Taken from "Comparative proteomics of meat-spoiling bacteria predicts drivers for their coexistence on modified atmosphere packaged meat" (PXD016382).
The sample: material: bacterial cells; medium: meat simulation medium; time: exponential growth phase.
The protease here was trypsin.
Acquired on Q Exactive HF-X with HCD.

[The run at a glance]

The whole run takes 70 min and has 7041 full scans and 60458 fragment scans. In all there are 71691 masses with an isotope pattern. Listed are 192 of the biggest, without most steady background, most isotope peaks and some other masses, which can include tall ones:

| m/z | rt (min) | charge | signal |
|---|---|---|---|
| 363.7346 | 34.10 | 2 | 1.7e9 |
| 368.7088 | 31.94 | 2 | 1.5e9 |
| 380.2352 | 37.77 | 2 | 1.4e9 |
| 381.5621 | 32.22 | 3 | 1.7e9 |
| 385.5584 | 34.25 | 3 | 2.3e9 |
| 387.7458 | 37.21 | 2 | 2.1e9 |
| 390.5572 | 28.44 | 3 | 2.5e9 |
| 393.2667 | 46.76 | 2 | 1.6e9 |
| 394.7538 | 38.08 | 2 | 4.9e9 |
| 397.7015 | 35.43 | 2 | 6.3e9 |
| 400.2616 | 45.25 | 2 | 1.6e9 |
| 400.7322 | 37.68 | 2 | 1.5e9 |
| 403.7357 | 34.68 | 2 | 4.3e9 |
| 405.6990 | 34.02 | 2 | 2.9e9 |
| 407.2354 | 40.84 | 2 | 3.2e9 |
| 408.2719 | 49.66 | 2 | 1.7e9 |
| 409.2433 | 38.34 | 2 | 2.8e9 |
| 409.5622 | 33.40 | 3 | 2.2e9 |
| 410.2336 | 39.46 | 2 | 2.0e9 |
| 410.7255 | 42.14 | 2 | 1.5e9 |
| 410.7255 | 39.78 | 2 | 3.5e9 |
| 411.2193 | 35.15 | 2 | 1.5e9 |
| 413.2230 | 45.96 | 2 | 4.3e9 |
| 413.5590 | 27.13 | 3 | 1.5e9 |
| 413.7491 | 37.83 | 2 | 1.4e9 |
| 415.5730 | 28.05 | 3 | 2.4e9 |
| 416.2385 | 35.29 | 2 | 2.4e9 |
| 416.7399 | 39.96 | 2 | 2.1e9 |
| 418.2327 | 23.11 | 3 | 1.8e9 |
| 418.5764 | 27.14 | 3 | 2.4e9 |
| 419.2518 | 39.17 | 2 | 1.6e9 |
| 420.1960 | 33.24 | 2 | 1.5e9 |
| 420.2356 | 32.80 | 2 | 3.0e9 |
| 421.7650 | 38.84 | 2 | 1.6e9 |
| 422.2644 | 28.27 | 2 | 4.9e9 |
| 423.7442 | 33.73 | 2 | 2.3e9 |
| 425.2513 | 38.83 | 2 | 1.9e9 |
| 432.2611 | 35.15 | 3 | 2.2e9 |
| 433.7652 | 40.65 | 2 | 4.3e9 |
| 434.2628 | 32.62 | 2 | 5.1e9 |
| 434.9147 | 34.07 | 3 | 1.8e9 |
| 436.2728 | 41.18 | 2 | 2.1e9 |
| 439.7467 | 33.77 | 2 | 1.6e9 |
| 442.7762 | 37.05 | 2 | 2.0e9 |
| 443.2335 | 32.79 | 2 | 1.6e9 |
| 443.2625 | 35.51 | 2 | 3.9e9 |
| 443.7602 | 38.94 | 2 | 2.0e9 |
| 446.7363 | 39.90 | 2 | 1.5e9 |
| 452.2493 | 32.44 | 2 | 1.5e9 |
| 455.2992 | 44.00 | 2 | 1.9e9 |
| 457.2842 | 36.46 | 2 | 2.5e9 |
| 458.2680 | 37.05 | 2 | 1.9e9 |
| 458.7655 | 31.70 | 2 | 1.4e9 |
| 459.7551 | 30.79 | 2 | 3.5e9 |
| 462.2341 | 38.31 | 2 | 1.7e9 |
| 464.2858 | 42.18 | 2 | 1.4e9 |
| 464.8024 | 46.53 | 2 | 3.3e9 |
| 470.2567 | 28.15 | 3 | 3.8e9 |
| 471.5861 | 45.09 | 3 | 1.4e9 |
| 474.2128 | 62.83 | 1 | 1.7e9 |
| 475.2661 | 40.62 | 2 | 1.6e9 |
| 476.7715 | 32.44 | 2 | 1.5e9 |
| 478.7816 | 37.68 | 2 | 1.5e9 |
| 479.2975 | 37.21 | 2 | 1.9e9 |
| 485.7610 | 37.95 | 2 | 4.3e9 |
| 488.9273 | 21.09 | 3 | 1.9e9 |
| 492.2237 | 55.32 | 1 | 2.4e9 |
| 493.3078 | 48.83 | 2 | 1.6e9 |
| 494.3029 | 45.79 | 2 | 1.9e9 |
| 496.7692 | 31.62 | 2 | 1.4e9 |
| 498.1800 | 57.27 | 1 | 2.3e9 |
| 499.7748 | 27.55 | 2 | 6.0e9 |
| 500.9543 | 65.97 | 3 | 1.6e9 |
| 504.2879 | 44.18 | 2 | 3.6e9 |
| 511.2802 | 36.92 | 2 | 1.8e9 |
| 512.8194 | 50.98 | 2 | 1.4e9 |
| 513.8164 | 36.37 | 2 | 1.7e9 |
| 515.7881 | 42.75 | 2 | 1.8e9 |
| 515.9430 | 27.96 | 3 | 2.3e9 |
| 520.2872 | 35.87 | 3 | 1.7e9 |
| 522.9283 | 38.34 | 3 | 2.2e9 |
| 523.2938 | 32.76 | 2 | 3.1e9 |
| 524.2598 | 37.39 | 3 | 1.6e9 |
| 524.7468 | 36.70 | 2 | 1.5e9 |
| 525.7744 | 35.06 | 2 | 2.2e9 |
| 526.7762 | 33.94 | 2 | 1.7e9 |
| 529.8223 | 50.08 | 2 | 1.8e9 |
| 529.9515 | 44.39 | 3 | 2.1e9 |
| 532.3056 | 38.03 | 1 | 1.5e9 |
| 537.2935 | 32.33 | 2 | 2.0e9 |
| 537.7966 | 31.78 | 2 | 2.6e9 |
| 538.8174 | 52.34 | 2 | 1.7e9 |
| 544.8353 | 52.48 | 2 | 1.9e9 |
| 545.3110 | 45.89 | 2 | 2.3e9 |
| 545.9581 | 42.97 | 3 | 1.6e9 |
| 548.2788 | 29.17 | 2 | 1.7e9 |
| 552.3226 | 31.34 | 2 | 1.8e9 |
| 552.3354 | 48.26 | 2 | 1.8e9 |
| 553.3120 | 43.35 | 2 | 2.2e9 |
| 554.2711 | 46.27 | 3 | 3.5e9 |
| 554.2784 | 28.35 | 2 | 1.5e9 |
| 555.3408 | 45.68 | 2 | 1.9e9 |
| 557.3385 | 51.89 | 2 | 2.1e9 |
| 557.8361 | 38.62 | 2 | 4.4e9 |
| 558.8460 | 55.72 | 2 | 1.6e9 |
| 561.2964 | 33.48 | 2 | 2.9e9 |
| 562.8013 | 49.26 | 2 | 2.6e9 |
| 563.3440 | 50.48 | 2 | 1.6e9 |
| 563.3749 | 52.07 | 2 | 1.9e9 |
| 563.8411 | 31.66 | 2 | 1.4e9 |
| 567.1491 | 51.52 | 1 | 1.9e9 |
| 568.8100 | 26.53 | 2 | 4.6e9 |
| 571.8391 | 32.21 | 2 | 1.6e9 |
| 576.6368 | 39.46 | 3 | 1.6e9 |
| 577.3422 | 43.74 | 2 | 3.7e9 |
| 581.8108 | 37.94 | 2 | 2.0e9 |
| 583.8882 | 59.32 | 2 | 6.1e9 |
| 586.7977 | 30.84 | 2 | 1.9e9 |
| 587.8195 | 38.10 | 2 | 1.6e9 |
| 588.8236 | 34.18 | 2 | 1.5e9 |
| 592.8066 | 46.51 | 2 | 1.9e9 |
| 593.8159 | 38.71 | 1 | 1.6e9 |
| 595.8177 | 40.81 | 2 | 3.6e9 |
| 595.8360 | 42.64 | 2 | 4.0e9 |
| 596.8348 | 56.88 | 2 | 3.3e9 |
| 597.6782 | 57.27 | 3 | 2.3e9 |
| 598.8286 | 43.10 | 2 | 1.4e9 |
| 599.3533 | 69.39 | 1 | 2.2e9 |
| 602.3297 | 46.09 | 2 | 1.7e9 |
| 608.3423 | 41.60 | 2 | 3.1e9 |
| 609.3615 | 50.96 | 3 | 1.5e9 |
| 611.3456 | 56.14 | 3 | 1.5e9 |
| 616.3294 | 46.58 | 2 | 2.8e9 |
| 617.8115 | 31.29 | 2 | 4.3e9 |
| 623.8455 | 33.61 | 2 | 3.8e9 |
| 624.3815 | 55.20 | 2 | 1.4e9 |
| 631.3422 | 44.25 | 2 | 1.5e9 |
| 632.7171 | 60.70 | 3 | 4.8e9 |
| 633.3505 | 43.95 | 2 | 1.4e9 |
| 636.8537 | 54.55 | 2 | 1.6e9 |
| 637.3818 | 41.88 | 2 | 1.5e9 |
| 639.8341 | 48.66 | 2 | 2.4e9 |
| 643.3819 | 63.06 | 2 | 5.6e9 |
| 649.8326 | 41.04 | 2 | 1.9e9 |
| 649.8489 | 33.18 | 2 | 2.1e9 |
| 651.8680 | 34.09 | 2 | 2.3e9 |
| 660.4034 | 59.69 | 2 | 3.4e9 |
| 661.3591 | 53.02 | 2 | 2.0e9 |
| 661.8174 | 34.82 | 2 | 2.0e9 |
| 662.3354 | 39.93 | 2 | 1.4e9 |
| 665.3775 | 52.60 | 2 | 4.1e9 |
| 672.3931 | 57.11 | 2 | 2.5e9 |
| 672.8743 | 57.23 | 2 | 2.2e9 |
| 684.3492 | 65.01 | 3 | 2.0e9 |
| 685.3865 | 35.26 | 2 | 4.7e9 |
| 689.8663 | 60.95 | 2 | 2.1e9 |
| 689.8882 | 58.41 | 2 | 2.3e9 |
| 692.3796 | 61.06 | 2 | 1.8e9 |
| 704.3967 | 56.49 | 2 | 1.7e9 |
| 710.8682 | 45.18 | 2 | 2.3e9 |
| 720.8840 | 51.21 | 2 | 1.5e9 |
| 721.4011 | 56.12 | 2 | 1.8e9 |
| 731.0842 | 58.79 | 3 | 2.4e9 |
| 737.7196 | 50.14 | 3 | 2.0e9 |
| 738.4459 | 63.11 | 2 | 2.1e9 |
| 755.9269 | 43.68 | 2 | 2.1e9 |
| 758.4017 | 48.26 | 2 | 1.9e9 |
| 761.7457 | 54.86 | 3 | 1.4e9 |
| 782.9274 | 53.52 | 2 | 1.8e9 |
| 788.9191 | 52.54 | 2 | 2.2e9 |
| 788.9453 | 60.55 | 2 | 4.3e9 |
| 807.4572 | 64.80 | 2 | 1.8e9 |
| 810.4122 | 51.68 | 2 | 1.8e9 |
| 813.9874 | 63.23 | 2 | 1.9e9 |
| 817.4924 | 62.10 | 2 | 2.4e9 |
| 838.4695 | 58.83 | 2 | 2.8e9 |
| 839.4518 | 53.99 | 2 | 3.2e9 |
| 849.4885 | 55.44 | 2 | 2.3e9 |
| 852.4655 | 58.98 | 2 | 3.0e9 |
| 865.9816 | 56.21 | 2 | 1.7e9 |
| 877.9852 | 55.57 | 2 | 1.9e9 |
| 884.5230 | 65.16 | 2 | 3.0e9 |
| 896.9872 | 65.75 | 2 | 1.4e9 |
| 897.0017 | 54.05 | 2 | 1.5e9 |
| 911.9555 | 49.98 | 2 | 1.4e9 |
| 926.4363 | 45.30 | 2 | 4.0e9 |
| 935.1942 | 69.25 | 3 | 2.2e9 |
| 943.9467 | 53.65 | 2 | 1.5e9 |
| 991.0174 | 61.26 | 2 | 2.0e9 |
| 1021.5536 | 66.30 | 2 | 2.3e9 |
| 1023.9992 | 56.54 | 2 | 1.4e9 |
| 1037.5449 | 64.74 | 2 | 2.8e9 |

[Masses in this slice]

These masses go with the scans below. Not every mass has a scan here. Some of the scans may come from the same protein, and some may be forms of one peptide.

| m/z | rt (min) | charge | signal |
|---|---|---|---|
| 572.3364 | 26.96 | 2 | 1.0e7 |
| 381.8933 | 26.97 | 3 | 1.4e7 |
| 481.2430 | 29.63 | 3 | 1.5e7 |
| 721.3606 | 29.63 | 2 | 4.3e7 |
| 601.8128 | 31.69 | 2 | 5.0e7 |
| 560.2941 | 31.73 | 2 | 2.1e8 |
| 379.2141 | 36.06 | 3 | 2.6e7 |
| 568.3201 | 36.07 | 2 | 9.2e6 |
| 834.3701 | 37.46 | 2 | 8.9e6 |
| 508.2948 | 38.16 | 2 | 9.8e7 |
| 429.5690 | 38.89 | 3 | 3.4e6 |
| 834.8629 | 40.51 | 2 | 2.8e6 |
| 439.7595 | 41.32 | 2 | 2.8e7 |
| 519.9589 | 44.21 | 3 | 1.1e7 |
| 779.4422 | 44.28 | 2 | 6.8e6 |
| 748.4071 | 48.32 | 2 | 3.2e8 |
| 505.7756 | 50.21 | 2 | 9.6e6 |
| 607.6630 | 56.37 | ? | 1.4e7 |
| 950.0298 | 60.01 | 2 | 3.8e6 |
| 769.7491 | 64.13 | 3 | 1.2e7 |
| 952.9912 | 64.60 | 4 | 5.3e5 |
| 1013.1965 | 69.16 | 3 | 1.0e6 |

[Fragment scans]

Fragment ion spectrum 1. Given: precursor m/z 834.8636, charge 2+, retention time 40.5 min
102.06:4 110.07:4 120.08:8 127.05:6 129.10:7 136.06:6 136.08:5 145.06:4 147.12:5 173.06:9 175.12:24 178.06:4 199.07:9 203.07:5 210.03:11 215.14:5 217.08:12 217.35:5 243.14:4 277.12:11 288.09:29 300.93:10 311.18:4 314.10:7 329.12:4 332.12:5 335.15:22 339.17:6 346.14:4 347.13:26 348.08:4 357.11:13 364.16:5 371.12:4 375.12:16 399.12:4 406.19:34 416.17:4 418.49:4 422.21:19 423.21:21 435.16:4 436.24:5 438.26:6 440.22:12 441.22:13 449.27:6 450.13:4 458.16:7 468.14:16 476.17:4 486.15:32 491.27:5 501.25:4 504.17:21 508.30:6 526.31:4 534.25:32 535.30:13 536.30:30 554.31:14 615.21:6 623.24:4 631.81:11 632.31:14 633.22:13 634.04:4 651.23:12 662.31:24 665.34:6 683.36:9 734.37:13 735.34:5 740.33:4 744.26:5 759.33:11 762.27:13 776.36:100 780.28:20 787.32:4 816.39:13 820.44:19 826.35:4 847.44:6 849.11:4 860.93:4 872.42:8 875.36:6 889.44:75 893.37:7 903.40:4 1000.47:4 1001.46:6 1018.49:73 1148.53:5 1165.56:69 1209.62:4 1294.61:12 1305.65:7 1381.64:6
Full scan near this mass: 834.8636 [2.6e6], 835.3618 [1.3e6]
Proposed peptide: N[Deamidated]GDSEFEINQQAC[Carbamidomethyl]R (99%)
Protein: Chromosome partition protein Smc (smc, A0A1D2JXC4)
Identified fragments:
m/z 175.12: y1
m/z 335.15: y2
m/z 406.19: y3
m/z 534.25: y4
m/z 662.31: y5
m/z 776.36: y6
m/z 889.44: y7
m/z 1018.49: y8
m/z 1165.56: y9
m/z 1294.61: y10
m/z 1381.64: y11
m/z 173.06: b2
m/z 288.09: b3
m/z 375.12: b4
m/z 504.17: b5
m/z 651.23: b6
m/z 780.28: b7
m/z 893.37: b8
m/z 759.33: y6-NH3
m/z 872.42: y7-NH3
m/z 1000.47: y8-H2O
m/z 1001.46: y8-NH3
m/z 1148.53: y9-NH3
m/z 357.11: b4-H2O
m/z 486.15: b5-H2O
m/z 633.22: b6-H2O
m/z 762.27: b7-H2O
m/z 875.36: b8-H2O
m/z 145.06: a2
m/z 476.17: a5
m/z 623.24: a6
m/z 826.35: parent-NH3^2
m/z 199.07: int. SE-H2O
m/z 203.07: int. DS
m/z 215.14: int. EI-CO
m/z 217.08: int. SE
m/z 243.14: int. EI
m/z 277.12: int. EF
m/z 314.10: int. DSE-H2O
m/z 332.12: int. DSE
m/z 364.16: int. SEF
m/z 102.06: E immonium
m/z 120.08: F immonium

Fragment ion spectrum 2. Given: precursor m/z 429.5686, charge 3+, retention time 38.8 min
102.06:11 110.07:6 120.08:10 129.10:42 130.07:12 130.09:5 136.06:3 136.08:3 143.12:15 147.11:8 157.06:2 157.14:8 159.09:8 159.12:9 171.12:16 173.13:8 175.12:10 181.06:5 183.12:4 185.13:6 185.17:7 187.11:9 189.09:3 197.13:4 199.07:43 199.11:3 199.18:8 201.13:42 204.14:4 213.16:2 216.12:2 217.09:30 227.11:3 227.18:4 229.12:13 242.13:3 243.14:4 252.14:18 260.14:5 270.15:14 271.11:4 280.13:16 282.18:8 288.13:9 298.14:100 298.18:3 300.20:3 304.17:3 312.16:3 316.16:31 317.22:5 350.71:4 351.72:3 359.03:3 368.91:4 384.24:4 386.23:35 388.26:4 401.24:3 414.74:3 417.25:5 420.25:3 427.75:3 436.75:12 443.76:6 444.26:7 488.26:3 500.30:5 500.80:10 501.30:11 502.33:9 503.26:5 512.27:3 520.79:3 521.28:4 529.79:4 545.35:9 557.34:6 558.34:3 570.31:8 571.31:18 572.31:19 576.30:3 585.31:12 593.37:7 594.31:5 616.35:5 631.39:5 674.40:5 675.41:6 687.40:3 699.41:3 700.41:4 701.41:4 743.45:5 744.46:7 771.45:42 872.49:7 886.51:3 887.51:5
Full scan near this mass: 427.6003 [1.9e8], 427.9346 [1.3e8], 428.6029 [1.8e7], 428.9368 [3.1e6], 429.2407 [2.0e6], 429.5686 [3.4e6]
Proposed peptide: VEWTPEKIER (99%)
Protein: Chromosome partition protein Smc (smc, A0A1D2JXC4)
Identified fragments:
m/z 175.12: y1
m/z 304.17: y2
m/z 417.25: y3
m/z 545.35: y4
m/z 674.40: y5
m/z 771.45: y6
m/z 386.23: y6^2
m/z 872.49: y7
m/z 436.75: y7^2
m/z 529.79: y8^2
m/z 594.31: y9^2
m/z 229.12: b2
m/z 427.75: y7-H2O^2
m/z 520.79: y8-H2O^2
m/z 521.28: y8-NH3^2
m/z 585.31: y9-H2O^2
m/z 201.13: a2
m/z 102.06: E immonium
m/z 159.09: W immonium

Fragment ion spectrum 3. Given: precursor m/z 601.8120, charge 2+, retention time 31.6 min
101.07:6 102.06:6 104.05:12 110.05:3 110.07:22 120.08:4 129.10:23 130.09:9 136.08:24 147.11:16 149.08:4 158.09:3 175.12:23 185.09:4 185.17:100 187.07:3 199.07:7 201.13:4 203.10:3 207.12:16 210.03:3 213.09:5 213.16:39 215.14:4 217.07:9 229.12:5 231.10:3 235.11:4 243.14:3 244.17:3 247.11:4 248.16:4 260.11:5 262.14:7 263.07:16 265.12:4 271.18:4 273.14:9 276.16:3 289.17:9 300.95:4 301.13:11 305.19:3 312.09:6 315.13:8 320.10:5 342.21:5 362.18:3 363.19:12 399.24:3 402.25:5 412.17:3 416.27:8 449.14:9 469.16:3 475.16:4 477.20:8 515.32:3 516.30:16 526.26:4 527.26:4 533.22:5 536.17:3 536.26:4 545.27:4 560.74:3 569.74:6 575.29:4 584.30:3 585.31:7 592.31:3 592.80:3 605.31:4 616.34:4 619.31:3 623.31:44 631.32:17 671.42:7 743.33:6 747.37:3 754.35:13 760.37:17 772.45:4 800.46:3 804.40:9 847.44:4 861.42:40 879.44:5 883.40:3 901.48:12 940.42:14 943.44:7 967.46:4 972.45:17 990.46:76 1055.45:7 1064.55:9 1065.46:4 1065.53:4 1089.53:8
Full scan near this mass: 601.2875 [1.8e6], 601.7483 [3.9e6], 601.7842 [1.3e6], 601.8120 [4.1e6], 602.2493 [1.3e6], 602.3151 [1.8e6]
Proposed peptide: LVETEDNLNR (99%)
Protein: Chromosome partition protein Smc (smc, A0A1D2JXC4)
Identified fragments:
m/z 175.12: y1
m/z 289.17: y2
m/z 402.25: y3
m/z 516.30: y4
m/z 631.32: y5
m/z 760.37: y6
m/z 861.42: y7
m/z 990.46: y8
m/z 1089.53: y9
m/z 545.27: y9^2
m/z 213.16: b2
m/z 342.21: b3
m/z 158.09: y1-NH3
m/z 972.45: y8-H2O
m/z 536.26: y9-H2O^2
m/z 185.17: a2
m/z 201.13: int. VE-CO
m/z 203.10: int. ET-CO
m/z 213.09: int. ET-H2O
m/z 229.12: int. VE
m/z 231.10: int. ET
m/z 102.06: E immonium
Likely co-fragmented peptide: M[Oxidation]DGEMPYTDK [z=2] - y1 147.11, y2 262.14, b2 263.07, b3 320.10, y3 363.19, b4 449.14, y4 526.26, y5 623.31, y6 754.35, y7 883.40, y8 940.42, y9 1055.45

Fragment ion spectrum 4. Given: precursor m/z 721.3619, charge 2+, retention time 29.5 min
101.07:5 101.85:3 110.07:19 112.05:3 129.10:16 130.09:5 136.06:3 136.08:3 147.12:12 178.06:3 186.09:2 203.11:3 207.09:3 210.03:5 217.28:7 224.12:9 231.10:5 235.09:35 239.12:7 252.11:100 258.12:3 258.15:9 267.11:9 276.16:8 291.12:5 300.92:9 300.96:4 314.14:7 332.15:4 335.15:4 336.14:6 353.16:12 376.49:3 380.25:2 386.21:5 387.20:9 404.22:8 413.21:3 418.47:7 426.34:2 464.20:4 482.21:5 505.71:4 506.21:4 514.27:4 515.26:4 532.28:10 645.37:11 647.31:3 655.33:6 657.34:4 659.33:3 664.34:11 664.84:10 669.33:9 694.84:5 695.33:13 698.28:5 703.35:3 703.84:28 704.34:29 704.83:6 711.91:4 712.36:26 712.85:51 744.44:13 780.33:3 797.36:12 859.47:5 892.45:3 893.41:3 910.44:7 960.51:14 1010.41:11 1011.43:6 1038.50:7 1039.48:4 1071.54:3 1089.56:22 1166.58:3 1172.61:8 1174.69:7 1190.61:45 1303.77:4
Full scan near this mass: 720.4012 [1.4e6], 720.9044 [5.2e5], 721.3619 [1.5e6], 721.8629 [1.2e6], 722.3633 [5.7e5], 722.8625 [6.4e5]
Proposed peptide: NHTETDVLQQEK (99%)
Protein: Chromosome partition protein Smc (smc, A0A1D2JXC4)
Identified fragments:
m/z 147.12: y1
m/z 276.16: y2
m/z 404.22: y3
m/z 532.28: y4
m/z 645.37: y5
m/z 744.44: y6
m/z 859.47: y7
m/z 960.51: y8
m/z 1089.56: y9
m/z 1190.61: y10
m/z 664.34: y11^2
m/z 252.11: b2
m/z 353.16: b3
m/z 482.21: b4
m/z 698.28: b6
m/z 797.36: b7
m/z 910.44: b8
m/z 1038.50: b9
m/z 129.10: y1-H2O
m/z 130.09: y1-NH3
m/z 258.15: y2-H2O
m/z 386.21: y3-H2O
m/z 387.20: y3-NH3
m/z 514.27: y4-H2O
m/z 515.26: y4-NH3
m/z 1071.54: y9-H2O
m/z 1172.61: y10-H2O
m/z 655.33: y11-H2O^2
m/z 235.09: b2-NH3
m/z 335.15: b3-H2O
m/z 336.14: b3-NH3
m/z 464.20: b4-H2O
m/z 780.33: b7-NH3
m/z 893.41: b8-NH3
m/z 224.12: a2
m/z 712.36: parent-H2O^2
m/z 712.85: parent-NH3^2
m/z 203.11: int. TE-CO
m/z 231.10: int. TE
m/z 239.12: int. HT
m/z 314.14: int. TET-H2O
m/z 332.15: int. TET
m/z 101.07: Q immonium
m/z 110.07: H immonium

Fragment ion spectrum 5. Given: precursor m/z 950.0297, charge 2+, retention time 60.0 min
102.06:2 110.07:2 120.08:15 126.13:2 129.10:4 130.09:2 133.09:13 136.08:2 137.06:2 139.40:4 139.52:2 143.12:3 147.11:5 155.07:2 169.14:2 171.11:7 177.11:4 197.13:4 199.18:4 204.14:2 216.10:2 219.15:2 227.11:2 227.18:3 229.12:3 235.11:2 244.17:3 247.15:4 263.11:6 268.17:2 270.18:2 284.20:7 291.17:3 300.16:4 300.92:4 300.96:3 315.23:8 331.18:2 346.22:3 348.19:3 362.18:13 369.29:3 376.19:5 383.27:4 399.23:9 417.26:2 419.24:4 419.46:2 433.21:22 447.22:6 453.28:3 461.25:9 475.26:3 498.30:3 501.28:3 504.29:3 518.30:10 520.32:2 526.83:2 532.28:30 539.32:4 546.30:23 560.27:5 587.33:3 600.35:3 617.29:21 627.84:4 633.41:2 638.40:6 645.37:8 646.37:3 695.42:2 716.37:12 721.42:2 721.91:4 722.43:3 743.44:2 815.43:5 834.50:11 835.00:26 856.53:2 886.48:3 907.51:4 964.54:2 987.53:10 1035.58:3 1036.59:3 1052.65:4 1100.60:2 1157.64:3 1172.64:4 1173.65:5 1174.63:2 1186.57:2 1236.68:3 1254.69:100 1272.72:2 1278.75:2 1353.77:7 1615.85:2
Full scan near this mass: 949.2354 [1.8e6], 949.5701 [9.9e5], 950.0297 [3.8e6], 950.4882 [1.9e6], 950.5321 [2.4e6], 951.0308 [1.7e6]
Proposed peptide: VAIDFVPGITAVVGPN[Deamidated]GSGK (95%)
Protein: Chromosome partition protein Smc (smc, A0A1D2JXC4)
Identified fragments:
m/z 147.11: y1
m/z 204.14: y2
m/z 291.17: y3
m/z 348.19: y4
m/z 560.27: y6
m/z 617.29: y7
m/z 716.37: y8
m/z 815.43: y9
m/z 886.48: y10
m/z 987.53: y11
m/z 1100.60: y12
m/z 1157.64: y13
m/z 1254.69: y14
m/z 627.84: y14^2
m/z 1353.77: y15
m/z 1615.85: y17
m/z 171.11: b2
m/z 284.20: b3
m/z 399.23: b4
m/z 546.30: b5
m/z 645.37: b6
m/z 129.10: y1-H2O
m/z 130.09: y1-NH3
m/z 1236.68: y14-H2O
m/z 143.12: a2
m/z 518.30: a5
m/z 169.14: int. VP-CO
m/z 197.13: int. VP
m/z 219.15: int. FV-CO
m/z 229.12: int. ID
m/z 235.11: int. DF-CO
m/z 247.15: int. FV
m/z 263.11: int. DF
m/z 268.17: int. PGI
m/z 270.18: int. AVV
m/z 300.16: int. AID
m/z 362.18: int. DFV
m/z 376.19: int. IDF
m/z 475.26: int. IDFV
m/z 539.32: int. PGITAV
m/z 120.08: F immonium

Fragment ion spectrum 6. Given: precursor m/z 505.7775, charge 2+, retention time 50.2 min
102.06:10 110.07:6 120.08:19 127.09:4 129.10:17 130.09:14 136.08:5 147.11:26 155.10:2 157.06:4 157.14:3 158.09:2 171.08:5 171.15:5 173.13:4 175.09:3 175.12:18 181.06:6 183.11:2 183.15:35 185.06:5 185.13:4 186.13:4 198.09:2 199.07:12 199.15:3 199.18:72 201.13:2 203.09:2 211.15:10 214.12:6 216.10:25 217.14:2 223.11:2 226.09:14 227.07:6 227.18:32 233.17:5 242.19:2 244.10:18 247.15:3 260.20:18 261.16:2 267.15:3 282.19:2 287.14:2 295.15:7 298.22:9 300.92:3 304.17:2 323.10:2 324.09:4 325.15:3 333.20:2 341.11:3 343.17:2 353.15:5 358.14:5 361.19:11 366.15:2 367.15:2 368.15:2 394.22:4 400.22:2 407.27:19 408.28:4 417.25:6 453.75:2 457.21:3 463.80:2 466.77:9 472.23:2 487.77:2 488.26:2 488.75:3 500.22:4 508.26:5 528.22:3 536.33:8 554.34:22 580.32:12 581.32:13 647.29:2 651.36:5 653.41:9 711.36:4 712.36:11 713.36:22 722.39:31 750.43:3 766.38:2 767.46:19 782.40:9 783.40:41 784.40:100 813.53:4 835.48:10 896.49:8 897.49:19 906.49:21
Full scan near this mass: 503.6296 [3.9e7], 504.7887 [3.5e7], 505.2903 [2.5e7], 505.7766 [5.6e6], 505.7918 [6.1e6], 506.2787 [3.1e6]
Proposed peptide: NENVFFIK (99%)
Protein: Chromosome partition protein Smc (smc, A0A1D2JXC4)
Identified fragments:
m/z 147.11: y1
m/z 260.20: y2
m/z 407.27: y3
m/z 554.34: y4
m/z 653.41: y5
m/z 767.46: y6
m/z 896.49: y7
m/z 244.10: b2
m/z 358.14: b3
m/z 457.21: b4
m/z 129.10: y1-H2O
m/z 130.09: y1-NH3
m/z 242.19: y2-H2O
m/z 536.33: y4-H2O
m/z 750.43: y6-NH3
m/z 226.09: b2-H2O
m/z 227.07: b2-NH3
m/z 341.11: b3-NH3
m/z 216.10: a2
m/z 325.15: int. ENV-H2O
m/z 343.17: int. ENV
m/z 361.19: int. NVF
m/z 394.22: int. VFF
m/z 508.26: int. NVFF
m/z 102.06: E immonium
m/z 120.08: F immonium
Likely co-fragmented peptide: LLAMYLER [z=2] - y1 175.12, b2 227.18, b3 298.22, y2 304.17, y3 417.25, y4 580.32, y5 711.36, y6 782.40

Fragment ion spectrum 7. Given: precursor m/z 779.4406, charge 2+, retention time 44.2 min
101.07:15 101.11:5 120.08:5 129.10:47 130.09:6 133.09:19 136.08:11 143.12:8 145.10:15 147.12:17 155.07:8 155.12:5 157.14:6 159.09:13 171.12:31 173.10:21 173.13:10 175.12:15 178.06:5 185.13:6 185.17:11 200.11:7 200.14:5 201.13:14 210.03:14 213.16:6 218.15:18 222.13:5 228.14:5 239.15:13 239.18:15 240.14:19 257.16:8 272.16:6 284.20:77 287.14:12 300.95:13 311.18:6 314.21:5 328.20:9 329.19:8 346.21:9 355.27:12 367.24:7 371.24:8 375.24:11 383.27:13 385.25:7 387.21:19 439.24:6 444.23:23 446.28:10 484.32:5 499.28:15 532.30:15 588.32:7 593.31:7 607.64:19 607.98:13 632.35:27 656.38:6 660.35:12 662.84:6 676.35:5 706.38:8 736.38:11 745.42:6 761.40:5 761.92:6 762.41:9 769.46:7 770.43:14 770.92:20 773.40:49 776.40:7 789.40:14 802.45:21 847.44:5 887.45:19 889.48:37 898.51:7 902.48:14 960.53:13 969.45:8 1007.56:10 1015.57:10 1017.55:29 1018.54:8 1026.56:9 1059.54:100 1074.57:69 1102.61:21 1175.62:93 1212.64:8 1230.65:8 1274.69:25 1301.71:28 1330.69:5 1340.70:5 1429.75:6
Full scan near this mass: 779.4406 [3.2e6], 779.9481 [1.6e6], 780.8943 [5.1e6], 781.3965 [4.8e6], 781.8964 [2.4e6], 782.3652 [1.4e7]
Proposed peptide: KQAQSLLEQWQAK (90%)
Protein: Chromosome partition protein Smc (smc, A0A1D2JXC4)
Identified fragments:
m/z 147.12: y1
m/z 218.15: y2
m/z 346.21: y3
m/z 532.30: y4
m/z 660.35: y5
m/z 789.40: y6
m/z 902.48: y7
m/z 1015.57: y8
m/z 1102.61: y9
m/z 1230.65: y10
m/z 1301.71: y11
m/z 1429.75: y12
m/z 257.16: b2
m/z 328.20: b3
m/z 656.38: b6
m/z 769.46: b7
m/z 898.51: b8
m/z 1026.56: b9
m/z 1212.64: b10
m/z 1340.70: b11
m/z 706.38: b12^2
m/z 129.10: y1-H2O
m/z 130.09: y1-NH3
m/z 200.14: y2-H2O
m/z 201.13: y2-NH3
m/z 329.19: y3-NH3
m/z 499.28: y8-H2O^2
m/z 239.15: b2-H2O
m/z 240.14: b2-NH3
m/z 311.18: b3-NH3
m/z 439.24: b4-NH3
m/z 101.11: a1
m/z 770.43: parent-H2O^2
m/z 770.92: parent-NH3^2
m/z 287.14: int. AQS
m/z 314.21: int. SLL
m/z 101.07: Q immonium
m/z 159.09: W immonium

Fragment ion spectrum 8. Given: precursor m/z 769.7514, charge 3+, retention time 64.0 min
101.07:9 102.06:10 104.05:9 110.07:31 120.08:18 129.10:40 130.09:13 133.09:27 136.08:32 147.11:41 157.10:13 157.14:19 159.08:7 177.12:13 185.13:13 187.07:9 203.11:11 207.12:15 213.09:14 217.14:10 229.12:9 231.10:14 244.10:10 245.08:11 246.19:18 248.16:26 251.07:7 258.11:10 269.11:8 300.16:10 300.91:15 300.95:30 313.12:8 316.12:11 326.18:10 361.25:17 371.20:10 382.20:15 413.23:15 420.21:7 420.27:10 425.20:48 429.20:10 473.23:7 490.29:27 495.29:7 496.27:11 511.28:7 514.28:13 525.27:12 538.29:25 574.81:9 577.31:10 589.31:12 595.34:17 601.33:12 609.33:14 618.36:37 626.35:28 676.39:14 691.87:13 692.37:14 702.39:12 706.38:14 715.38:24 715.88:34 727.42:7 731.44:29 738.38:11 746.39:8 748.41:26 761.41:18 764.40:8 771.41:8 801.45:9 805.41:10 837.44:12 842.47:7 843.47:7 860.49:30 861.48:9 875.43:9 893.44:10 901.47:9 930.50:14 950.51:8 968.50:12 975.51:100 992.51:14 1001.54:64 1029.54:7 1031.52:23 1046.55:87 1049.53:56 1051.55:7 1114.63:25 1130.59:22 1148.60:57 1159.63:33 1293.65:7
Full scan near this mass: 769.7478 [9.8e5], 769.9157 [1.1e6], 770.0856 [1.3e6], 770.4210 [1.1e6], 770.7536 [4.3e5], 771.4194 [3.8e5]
Proposed peptide: ETLEKYEVGVLADEIQELTK (99%)
Protein: Chromosome partition protein Smc (smc, A0A1D2JXC4)
Identified fragments:
m/z 147.11: y1
m/z 248.16: y2
m/z 361.25: y3
m/z 490.29: y4
m/z 618.36: y5
m/z 731.44: y6
m/z 860.49: y7
m/z 975.51: y8
m/z 1046.55: y9
m/z 1159.63: y10
m/z 231.10: b2
m/z 473.23: b4
m/z 601.33: b5
m/z 764.40: b6
m/z 893.44: b7
m/z 992.51: b8
m/z 1049.53: b9
m/z 525.27: b9^2
m/z 1148.60: b10
m/z 574.81: b10^2
m/z 129.10: y1-H2O
m/z 130.09: y1-NH3
m/z 842.47: y7-H2O
m/z 843.47: y7-NH3
m/z 1029.54: y9-NH3
m/z 213.09: b2-H2O
m/z 326.18: b3-H2O
m/z 746.39: b6-H2O
m/z 875.43: b7-H2O
m/z 1031.52: b9-H2O
m/z 1130.59: b10-H2O
m/z 715.38: b13-H2O^2
m/z 102.06: a1
m/z 203.11: a2
m/z 157.10: int. VG
m/z 157.14: int. LA-CO
m/z 159.08: int. AD-CO
m/z 185.13: int. LA
m/z 187.07: int. AD
m/z 229.12: int. EV
m/z 245.08: int. DE
m/z 258.11: int. QE
m/z 300.16: int. LAD
m/z 316.12: int. ADE
m/z 371.20: int. EIQ
m/z 429.20: int. LADE
m/z 101.07: Q immonium
m/z 136.08: Y immonium
m/z 715.88: b13-H2O^2 isotope

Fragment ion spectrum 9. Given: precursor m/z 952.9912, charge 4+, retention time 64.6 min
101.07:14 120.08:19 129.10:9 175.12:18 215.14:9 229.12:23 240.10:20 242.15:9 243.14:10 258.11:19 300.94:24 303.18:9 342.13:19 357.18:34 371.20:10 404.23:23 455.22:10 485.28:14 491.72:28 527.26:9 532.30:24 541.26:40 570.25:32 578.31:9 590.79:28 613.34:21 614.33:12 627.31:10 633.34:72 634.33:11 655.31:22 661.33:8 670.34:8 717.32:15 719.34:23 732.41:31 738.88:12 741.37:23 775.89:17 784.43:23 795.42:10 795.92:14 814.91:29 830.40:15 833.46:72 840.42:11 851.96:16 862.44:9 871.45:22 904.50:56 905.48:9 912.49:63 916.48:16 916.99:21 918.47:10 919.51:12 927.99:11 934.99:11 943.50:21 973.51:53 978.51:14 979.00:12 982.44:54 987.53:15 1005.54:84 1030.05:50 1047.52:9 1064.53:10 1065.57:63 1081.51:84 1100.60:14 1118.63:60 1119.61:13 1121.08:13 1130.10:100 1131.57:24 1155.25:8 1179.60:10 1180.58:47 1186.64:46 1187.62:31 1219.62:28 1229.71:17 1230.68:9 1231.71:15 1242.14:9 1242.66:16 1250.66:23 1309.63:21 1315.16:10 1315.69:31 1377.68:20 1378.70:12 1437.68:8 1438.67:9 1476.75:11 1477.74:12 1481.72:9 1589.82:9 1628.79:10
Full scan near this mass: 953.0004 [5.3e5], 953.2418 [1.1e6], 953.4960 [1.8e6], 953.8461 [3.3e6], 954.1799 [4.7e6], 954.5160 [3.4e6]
Proposed peptide: ALHGQASDSDVVEQLEAINEIIVSATAEKETQQER (99%)
Protein: Chromosome partition protein Smc (smc, A0A1D2JXC4)
Identified fragments:
m/z 175.12: y1
m/z 661.33: y5
m/z 918.47: y7
m/z 1047.52: y8
m/z 1219.62: y10
m/z 1377.68: y12
m/z 1476.75: y13
m/z 738.88: y13^2
m/z 1589.82: y14
m/z 795.42: y14^2
m/z 851.96: y15^2
m/z 916.48: y16^2
m/z 973.51: y17^2
m/z 1030.05: y18^2
m/z 1065.57: y19^2
m/z 1130.10: y20^2
m/z 1186.64: y21^2
m/z 1250.66: y22^2
m/z 1315.16: y23^2
m/z 578.31: b6
m/z 982.44: b10
m/z 491.72: b10^2
m/z 1081.51: b11
m/z 541.26: b11^2
m/z 1180.58: b12
m/z 590.79: b12^2
m/z 1309.63: b13
m/z 655.31: b13^2
m/z 1437.68: b14
m/z 719.34: b14^2
m/z 775.89: b15^2
m/z 840.42: b16^2
m/z 1121.08: y20-H2O^2
m/z 1242.14: y22-NH3^2
m/z 357.18: int. VEQ
m/z 371.20: int. EQL
m/z 101.07: Q immonium
m/z 795.92: y14^2 isotope
m/z 916.99: y16^2 isotope
m/z 1438.67: b14 isotope
m/z 1477.74: y13 isotope

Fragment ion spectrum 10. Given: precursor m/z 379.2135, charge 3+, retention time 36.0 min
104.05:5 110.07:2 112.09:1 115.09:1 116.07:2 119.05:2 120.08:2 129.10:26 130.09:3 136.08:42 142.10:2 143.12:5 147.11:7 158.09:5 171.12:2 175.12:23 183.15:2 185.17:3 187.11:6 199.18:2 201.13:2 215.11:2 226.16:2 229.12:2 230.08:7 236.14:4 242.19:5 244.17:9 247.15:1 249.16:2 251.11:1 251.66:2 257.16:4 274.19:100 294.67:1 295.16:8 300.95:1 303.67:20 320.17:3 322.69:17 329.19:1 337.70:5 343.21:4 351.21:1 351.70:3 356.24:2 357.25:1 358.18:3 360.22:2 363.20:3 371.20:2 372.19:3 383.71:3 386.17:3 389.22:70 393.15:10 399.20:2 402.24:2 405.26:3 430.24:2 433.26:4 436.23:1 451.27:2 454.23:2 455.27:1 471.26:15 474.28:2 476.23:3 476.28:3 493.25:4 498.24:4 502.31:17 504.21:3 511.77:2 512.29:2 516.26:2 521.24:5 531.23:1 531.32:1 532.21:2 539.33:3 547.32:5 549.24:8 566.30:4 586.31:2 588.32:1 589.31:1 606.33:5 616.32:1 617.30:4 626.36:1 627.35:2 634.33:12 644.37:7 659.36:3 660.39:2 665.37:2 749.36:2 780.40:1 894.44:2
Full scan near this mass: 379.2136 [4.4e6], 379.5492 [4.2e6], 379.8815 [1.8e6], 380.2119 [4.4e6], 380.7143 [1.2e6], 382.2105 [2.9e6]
Proposed peptide: LKNDYIDVR (99%)
Protein: Chromosome partition protein Smc (smc, A0A1D2JXC4)
Identified fragments:
m/z 175.12: y1
m/z 274.19: y2
m/z 389.22: y3
m/z 502.31: y4
m/z 251.66: y4^2
m/z 665.37: y5
m/z 780.40: y6
m/z 894.44: y7
m/z 511.77: y8^2
m/z 242.19: b2
m/z 356.24: b3
m/z 471.26: b4
m/z 236.14: b4^2
m/z 634.33: b5
m/z 158.09: y1-NH3
m/z 257.16: y2-NH3
m/z 371.20: y3-H2O
m/z 372.19: y3-NH3
m/z 454.23: b4-NH3
m/z 616.32: b5-H2O
m/z 617.30: b5-NH3
m/z 606.33: a5
m/z 187.11: int. DV-CO
m/z 201.13: int. ID-CO
m/z 215.11: int. DV
m/z 229.12: int. ID
m/z 230.08: int. ND
m/z 358.18: int. KND
m/z 393.15: int. NDY
m/z 521.24: int. KNDY
m/z 112.09: R-NH3 immonium
m/z 136.08: Y immonium

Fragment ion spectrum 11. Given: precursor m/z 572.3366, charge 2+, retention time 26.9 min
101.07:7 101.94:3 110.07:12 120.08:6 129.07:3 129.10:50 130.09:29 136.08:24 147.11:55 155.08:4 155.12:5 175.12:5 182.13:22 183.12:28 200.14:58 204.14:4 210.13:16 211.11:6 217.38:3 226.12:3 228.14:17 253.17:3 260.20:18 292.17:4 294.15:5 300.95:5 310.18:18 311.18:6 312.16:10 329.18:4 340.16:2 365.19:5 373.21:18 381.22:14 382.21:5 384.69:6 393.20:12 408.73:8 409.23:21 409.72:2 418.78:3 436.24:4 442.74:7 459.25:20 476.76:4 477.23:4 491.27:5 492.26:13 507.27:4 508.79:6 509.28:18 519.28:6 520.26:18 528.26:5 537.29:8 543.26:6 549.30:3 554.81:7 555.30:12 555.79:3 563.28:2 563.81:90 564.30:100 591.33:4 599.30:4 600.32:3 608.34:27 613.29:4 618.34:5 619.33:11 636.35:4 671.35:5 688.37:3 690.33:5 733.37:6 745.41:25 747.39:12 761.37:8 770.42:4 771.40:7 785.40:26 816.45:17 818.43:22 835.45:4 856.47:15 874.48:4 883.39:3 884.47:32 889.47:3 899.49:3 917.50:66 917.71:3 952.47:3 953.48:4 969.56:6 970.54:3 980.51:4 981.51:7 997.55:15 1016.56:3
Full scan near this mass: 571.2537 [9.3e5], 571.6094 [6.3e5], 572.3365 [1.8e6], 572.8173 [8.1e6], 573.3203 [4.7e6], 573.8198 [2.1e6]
Proposed peptide: LRSENANVIK (98%)
Protein: Chromosome partition protein Smc (smc, A0A1D2JXC4)
Identified fragments:
m/z 147.11: y1
m/z 260.20: y2
m/z 874.48: y8
m/z 600.32: b5
m/z 671.35: b6
m/z 785.40: b7
m/z 393.20: b7^2
m/z 884.47: b8
m/z 442.74: b8^2
m/z 997.55: b9
m/z 129.10: y1-H2O
m/z 130.09: y1-NH3
m/z 770.42: y7-NH3
m/z 856.47: y8-H2O
m/z 253.17: b2-NH3
m/z 384.69: b7-NH3^2
m/z 969.56: a9
Likely co-fragmented peptide: QVTAHVQAYK [z=2] - b2 228.14, y2 310.18, b3 329.18, y3 381.22, y4 509.28, b5 537.29, y6 745.41, y7 816.45, b8 835.45, y8 917.50, y9 1016.56

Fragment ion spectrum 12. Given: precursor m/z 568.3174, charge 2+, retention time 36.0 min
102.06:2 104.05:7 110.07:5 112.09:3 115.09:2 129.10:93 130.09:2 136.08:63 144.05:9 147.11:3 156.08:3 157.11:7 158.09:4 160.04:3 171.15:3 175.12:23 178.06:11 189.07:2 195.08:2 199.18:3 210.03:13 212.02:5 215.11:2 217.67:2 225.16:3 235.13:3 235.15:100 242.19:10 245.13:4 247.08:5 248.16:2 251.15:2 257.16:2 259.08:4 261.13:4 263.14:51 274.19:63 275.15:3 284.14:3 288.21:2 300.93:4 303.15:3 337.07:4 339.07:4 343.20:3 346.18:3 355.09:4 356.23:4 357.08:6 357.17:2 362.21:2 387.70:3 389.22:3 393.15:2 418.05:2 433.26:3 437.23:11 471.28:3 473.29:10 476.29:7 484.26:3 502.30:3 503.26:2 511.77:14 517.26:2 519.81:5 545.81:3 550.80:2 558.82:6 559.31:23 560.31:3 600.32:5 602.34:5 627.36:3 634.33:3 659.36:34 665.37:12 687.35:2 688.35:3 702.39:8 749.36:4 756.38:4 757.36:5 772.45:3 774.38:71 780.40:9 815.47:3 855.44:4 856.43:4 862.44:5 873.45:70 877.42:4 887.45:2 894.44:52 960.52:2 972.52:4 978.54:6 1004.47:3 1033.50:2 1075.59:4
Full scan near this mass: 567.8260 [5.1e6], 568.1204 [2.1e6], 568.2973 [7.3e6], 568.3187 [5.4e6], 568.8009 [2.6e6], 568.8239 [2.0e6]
The same neutral mass as scan 10, in a different charge state and at about the same time. The peaks in common include scan 10's y1, y2, y3, y4, y5, y6, y7 and y8^2.
Proposed peptide: LKNDYIDVR (99%)
Protein: Chromosome partition protein Smc (smc, A0A1D2JXC4)
Identified fragments:
m/z 175.12: y1
m/z 274.19: y2
m/z 389.22: y3
m/z 502.30: y4
m/z 665.37: y5
m/z 780.40: y6
m/z 894.44: y7
m/z 511.77: y8^2
m/z 242.19: b2
m/z 356.23: b3
m/z 634.33: b5
m/z 862.44: b7
m/z 157.11: y1-H2O
m/z 158.09: y1-NH3
m/z 257.16: y2-NH3
m/z 877.42: y7-NH3
m/z 503.26: y8-NH3^2
m/z 225.16: b2-NH3
m/z 559.31: parent-H2O^2
m/z 393.15: int. NDY
m/z 112.09: R-NH3 immonium
m/z 136.08: Y immonium
Likely co-fragmented peptide: RYIPEITSR [z=2] - b3 433.26, y4 476.29, b5 659.36, y6 702.39, b6 772.45, y7 815.47, b8 960.52, y8 978.54

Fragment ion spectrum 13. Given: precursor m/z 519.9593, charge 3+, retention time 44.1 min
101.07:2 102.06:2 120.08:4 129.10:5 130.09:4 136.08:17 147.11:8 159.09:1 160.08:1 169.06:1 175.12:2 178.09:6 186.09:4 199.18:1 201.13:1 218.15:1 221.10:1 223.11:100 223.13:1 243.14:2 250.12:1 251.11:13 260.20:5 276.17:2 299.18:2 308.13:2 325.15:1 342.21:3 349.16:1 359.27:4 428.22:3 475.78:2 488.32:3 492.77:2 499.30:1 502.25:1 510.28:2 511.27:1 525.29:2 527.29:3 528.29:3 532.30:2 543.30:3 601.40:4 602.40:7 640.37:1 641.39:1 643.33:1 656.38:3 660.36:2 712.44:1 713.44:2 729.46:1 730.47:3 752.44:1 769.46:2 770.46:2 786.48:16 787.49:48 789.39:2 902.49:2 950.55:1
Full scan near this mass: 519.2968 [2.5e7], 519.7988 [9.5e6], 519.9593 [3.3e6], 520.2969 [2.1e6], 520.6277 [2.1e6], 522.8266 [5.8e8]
Same neutral mass as scan 7, in a different charge state and at about the same time. Shared peaks include that scan's b6, b7, y1, y2, y4, y5 and y7.
Proposed peptide: KQAQSLLEQWQAK (90%)
Protein: Chromosome partition protein Smc (smc, A0A1D2JXC4)
Identified fragments:
m/z 147.11: y1
m/z 218.15: y2
m/z 532.30: y4
m/z 660.36: y5
m/z 902.49: y7
m/z 543.30: b5
m/z 656.38: b6
m/z 769.46: b7
m/z 129.10: y1-H2O
m/z 130.09: y1-NH3
m/z 201.13: y2-NH3
m/z 643.33: y5-NH3
m/z 120.08: b2-H2O^2
m/z 525.29: b5-H2O
m/z 752.44: b7-NH3
m/z 101.07: Q immonium
m/z 102.06: E immonium
m/z 159.09: W immonium

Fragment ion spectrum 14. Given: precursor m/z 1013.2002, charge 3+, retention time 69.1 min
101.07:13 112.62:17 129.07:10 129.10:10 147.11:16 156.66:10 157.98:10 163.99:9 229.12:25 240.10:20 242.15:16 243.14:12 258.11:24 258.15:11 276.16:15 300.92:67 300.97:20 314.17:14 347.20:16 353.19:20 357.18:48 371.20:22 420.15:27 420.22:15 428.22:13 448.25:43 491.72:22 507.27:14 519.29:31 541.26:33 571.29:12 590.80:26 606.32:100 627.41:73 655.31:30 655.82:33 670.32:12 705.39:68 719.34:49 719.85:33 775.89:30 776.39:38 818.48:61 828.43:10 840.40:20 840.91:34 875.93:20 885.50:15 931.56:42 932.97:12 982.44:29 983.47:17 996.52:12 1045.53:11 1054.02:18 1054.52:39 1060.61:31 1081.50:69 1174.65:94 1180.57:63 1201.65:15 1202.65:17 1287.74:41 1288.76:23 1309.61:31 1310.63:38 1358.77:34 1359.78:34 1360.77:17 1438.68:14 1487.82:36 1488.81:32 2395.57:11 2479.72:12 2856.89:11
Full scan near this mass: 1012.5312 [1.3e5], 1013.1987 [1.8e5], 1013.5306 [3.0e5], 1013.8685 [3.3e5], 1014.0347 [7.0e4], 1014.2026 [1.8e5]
Against scan 9, the neutral mass is about 771.36 Da lighter. Recurring here: scan 9's b11^2, b12, b12^2, b13, b13^2, b14^2, b15^2 and b16^2. Moved by the same mass: scan 9's y7 to 147.11 (y1 here), y8 to 276.16 (y2 here), y12 to 606.32 (y6 here), y13 to 705.39 (y7 here), y14 to 818.48 (y8 here).
Proposed peptide: ALHGQASDSDVVEQLEAINEIIVSATAEK (99%)
Protein: Chromosome partition protein Smc (smc, A0A1D2JXC4)
Identified fragments:
m/z 147.11: y1
m/z 276.16: y2
m/z 347.20: y3
m/z 448.25: y4
m/z 519.29: y5
m/z 606.32: y6
m/z 705.39: y7
m/z 818.48: y8
m/z 931.56: y9
m/z 1060.61: y10
m/z 1174.65: y11
m/z 1287.74: y12
m/z 1358.77: y13
m/z 1487.82: y14
m/z 507.27: b5
m/z 982.44: b10
m/z 491.72: b10^2
m/z 1081.50: b11
m/z 541.26: b11^2
m/z 1180.57: b12
m/z 590.80: b12^2
m/z 1309.61: b13
m/z 655.31: b13^2
m/z 719.34: b14^2
m/z 775.89: b15^2
m/z 840.40: b16^2
m/z 875.93: b17^2
m/z 1054.02: b20^2
m/z 129.10: y1-H2O
m/z 258.15: y2-H2O
m/z 229.12: int. VE
m/z 240.10: int. EQ-H2O
m/z 242.15: int. QL
m/z 243.14: int. LE
m/z 258.11: int. EQ
m/z 314.17: int. DVV
m/z 353.19: int. EQL-H2O
m/z 357.18: int. VEQ
m/z 371.20: int. EQL
m/z 428.22: int. EAIN
m/z 101.07: Q immonium
m/z 655.82: b13^2 isotope
m/z 776.39: b15^2 isotope
m/z 840.91: b16^2 isotope
m/z 1054.52: b20^2 isotope
m/z 1359.78: y13 isotope

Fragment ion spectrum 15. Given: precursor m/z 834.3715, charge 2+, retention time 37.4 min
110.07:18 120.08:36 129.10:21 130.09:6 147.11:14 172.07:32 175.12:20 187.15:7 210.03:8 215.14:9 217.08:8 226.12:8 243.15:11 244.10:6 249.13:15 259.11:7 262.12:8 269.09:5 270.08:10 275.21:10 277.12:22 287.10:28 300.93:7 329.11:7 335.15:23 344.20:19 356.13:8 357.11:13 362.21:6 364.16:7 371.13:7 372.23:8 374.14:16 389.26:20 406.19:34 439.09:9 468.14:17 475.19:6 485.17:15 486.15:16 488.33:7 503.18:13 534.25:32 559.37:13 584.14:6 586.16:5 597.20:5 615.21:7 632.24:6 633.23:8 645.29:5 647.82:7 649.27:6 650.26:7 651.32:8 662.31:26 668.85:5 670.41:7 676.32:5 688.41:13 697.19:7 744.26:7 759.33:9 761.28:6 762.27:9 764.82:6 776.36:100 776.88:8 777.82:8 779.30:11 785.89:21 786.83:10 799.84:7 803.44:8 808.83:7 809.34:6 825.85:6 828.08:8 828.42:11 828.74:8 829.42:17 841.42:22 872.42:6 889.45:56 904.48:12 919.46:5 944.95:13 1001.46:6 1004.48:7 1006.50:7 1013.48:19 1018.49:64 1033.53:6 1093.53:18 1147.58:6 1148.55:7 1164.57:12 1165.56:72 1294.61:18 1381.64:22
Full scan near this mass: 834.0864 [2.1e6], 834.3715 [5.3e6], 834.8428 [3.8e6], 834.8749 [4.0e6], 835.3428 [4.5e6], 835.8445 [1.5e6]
Relative to scan 1, the neutral mass is about 0.98 Da lighter. Recurring here: that scan's y4, y5, y6, y7, y8, y9, y10 and y11. Shifted by that mass: that scan's b2 to 172.07, b3 to 287.10, b4 to 374.14, b5 to 503.18, b7 to 779.30.
Proposed peptide: NGDSEFEINQQAC[Carbamidomethyl]R (99%)
Protein: Chromosome partition protein Smc (smc, A0A1D2JXC4)
Identified fragments:
m/z 175.12: y1
m/z 335.15: y2
m/z 406.19: y3
m/z 534.25: y4
m/z 662.31: y5
m/z 776.36: y6
m/z 889.45: y7
m/z 1018.49: y8
m/z 1165.56: y9
m/z 1294.61: y10
m/z 1381.64: y11
m/z 172.07: b2
m/z 287.10: b3
m/z 374.14: b4
m/z 503.18: b5
m/z 779.30: b7
m/z 645.29: y5-NH3
m/z 759.33: y6-NH3
m/z 872.42: y7-NH3
m/z 1001.46: y8-NH3
m/z 269.09: b3-H2O
m/z 270.08: b3-NH3
m/z 356.13: b4-H2O
m/z 357.11: b4-NH3
m/z 485.17: b5-H2O
m/z 486.15: b5-NH3
m/z 632.24: b6-H2O
m/z 633.23: b6-NH3
m/z 761.28: b7-H2O
m/z 762.27: b7-NH3
m/z 825.85: parent-NH3^2
m/z 217.08: int. SE
m/z 249.13: int. EF-CO
m/z 259.11: int. EF-H2O
m/z 277.12: int. EF
m/z 364.16: int. SEF
m/z 120.08: F immonium

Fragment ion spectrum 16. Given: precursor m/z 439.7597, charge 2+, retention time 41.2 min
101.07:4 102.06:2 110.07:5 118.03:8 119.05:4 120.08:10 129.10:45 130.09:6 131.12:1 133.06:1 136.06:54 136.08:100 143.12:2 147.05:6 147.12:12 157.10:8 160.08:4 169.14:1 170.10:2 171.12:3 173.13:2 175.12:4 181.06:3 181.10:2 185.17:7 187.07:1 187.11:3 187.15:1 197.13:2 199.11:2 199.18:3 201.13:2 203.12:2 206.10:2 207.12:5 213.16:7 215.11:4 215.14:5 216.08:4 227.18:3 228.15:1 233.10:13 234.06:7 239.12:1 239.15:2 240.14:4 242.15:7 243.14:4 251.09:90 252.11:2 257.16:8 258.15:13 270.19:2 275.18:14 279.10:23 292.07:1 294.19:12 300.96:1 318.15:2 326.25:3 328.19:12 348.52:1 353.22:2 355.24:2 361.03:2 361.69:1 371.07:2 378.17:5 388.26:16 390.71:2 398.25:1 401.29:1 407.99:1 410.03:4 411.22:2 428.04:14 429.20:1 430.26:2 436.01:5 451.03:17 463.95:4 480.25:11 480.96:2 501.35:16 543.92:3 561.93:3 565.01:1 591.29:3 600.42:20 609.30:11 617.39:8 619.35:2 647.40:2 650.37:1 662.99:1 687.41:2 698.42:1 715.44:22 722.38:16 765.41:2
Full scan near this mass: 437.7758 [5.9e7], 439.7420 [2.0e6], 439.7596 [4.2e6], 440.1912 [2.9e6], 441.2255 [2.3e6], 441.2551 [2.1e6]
Proposed peptide: YDVLLQK (99%)
Protein: Chromosome partition protein Smc (smc, A0A1D2JXC4)
Identified fragments:
m/z 147.12: y1
m/z 275.18: y2
m/z 388.26: y3
m/z 501.35: y4
m/z 600.42: y5
m/z 715.44: y6
m/z 279.10: b2
m/z 378.17: b3
m/z 129.10: y1-H2O
m/z 130.09: y1-NH3
m/z 257.16: y2-H2O
m/z 258.15: y2-NH3
m/z 698.42: y6-NH3
m/z 326.25: int. VLL
m/z 328.19: int. DVL
m/z 355.24: int. LLQ
m/z 101.07: Q immonium
m/z 136.08: Y immonium

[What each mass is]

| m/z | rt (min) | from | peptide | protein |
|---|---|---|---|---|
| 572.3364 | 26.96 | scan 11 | LRSENANVIK | smc |
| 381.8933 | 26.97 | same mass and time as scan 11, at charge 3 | LRSENANVIK | smc |
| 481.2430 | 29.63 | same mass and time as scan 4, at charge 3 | NHTETDVLQQEK | smc |
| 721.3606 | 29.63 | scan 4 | NHTETDVLQQEK | smc |
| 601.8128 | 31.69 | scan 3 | LVETEDNLNR | smc |
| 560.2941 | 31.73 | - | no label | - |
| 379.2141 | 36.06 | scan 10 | LKNDYIDVR | smc |
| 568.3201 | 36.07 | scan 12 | LKNDYIDVR | smc |
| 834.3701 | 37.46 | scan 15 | NGDSEFEINQQAC[Carbamidomethyl]R | smc |
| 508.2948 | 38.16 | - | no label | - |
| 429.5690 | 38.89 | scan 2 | VEWTPEKIER | smc |
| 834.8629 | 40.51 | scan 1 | N[Deamidated]GDSEFEINQQAC[Carbamidomethyl]R | smc |
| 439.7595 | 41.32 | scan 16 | YDVLLQK | smc |
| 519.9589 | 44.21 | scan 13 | KQAQSLLEQWQAK | smc |
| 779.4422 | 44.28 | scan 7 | KQAQSLLEQWQAK | smc |
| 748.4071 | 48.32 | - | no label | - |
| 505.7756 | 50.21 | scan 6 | NENVFFIK | smc |
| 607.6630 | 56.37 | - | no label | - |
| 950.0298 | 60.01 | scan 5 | VAIDFVPGITAVVGPN[Deamidated]GSGK | smc |
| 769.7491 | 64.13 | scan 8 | ETLEKYEVGVLADEIQELTK | smc |
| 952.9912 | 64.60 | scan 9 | ALHGQASDSDVVEQLEAINEIIVSATAEKETQQER | smc |
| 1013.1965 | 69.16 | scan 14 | ALHGQASDSDVVEQLEAINEIIVSATAEK | smc |

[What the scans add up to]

- Scans 1, 2, 3, 4, 5, 6, 7, 8, 9, 10, 11, 12, 13, 14, 15 and 16: 13 peptides of Chromosome partition protein Smc (smc, A0A1D2JXC4). These scans cover residues 18-37, 107-120, 181-190, 220-239, 260-272, 311-352, 371-389, 397-404 and 416-437 of its 1187 residues.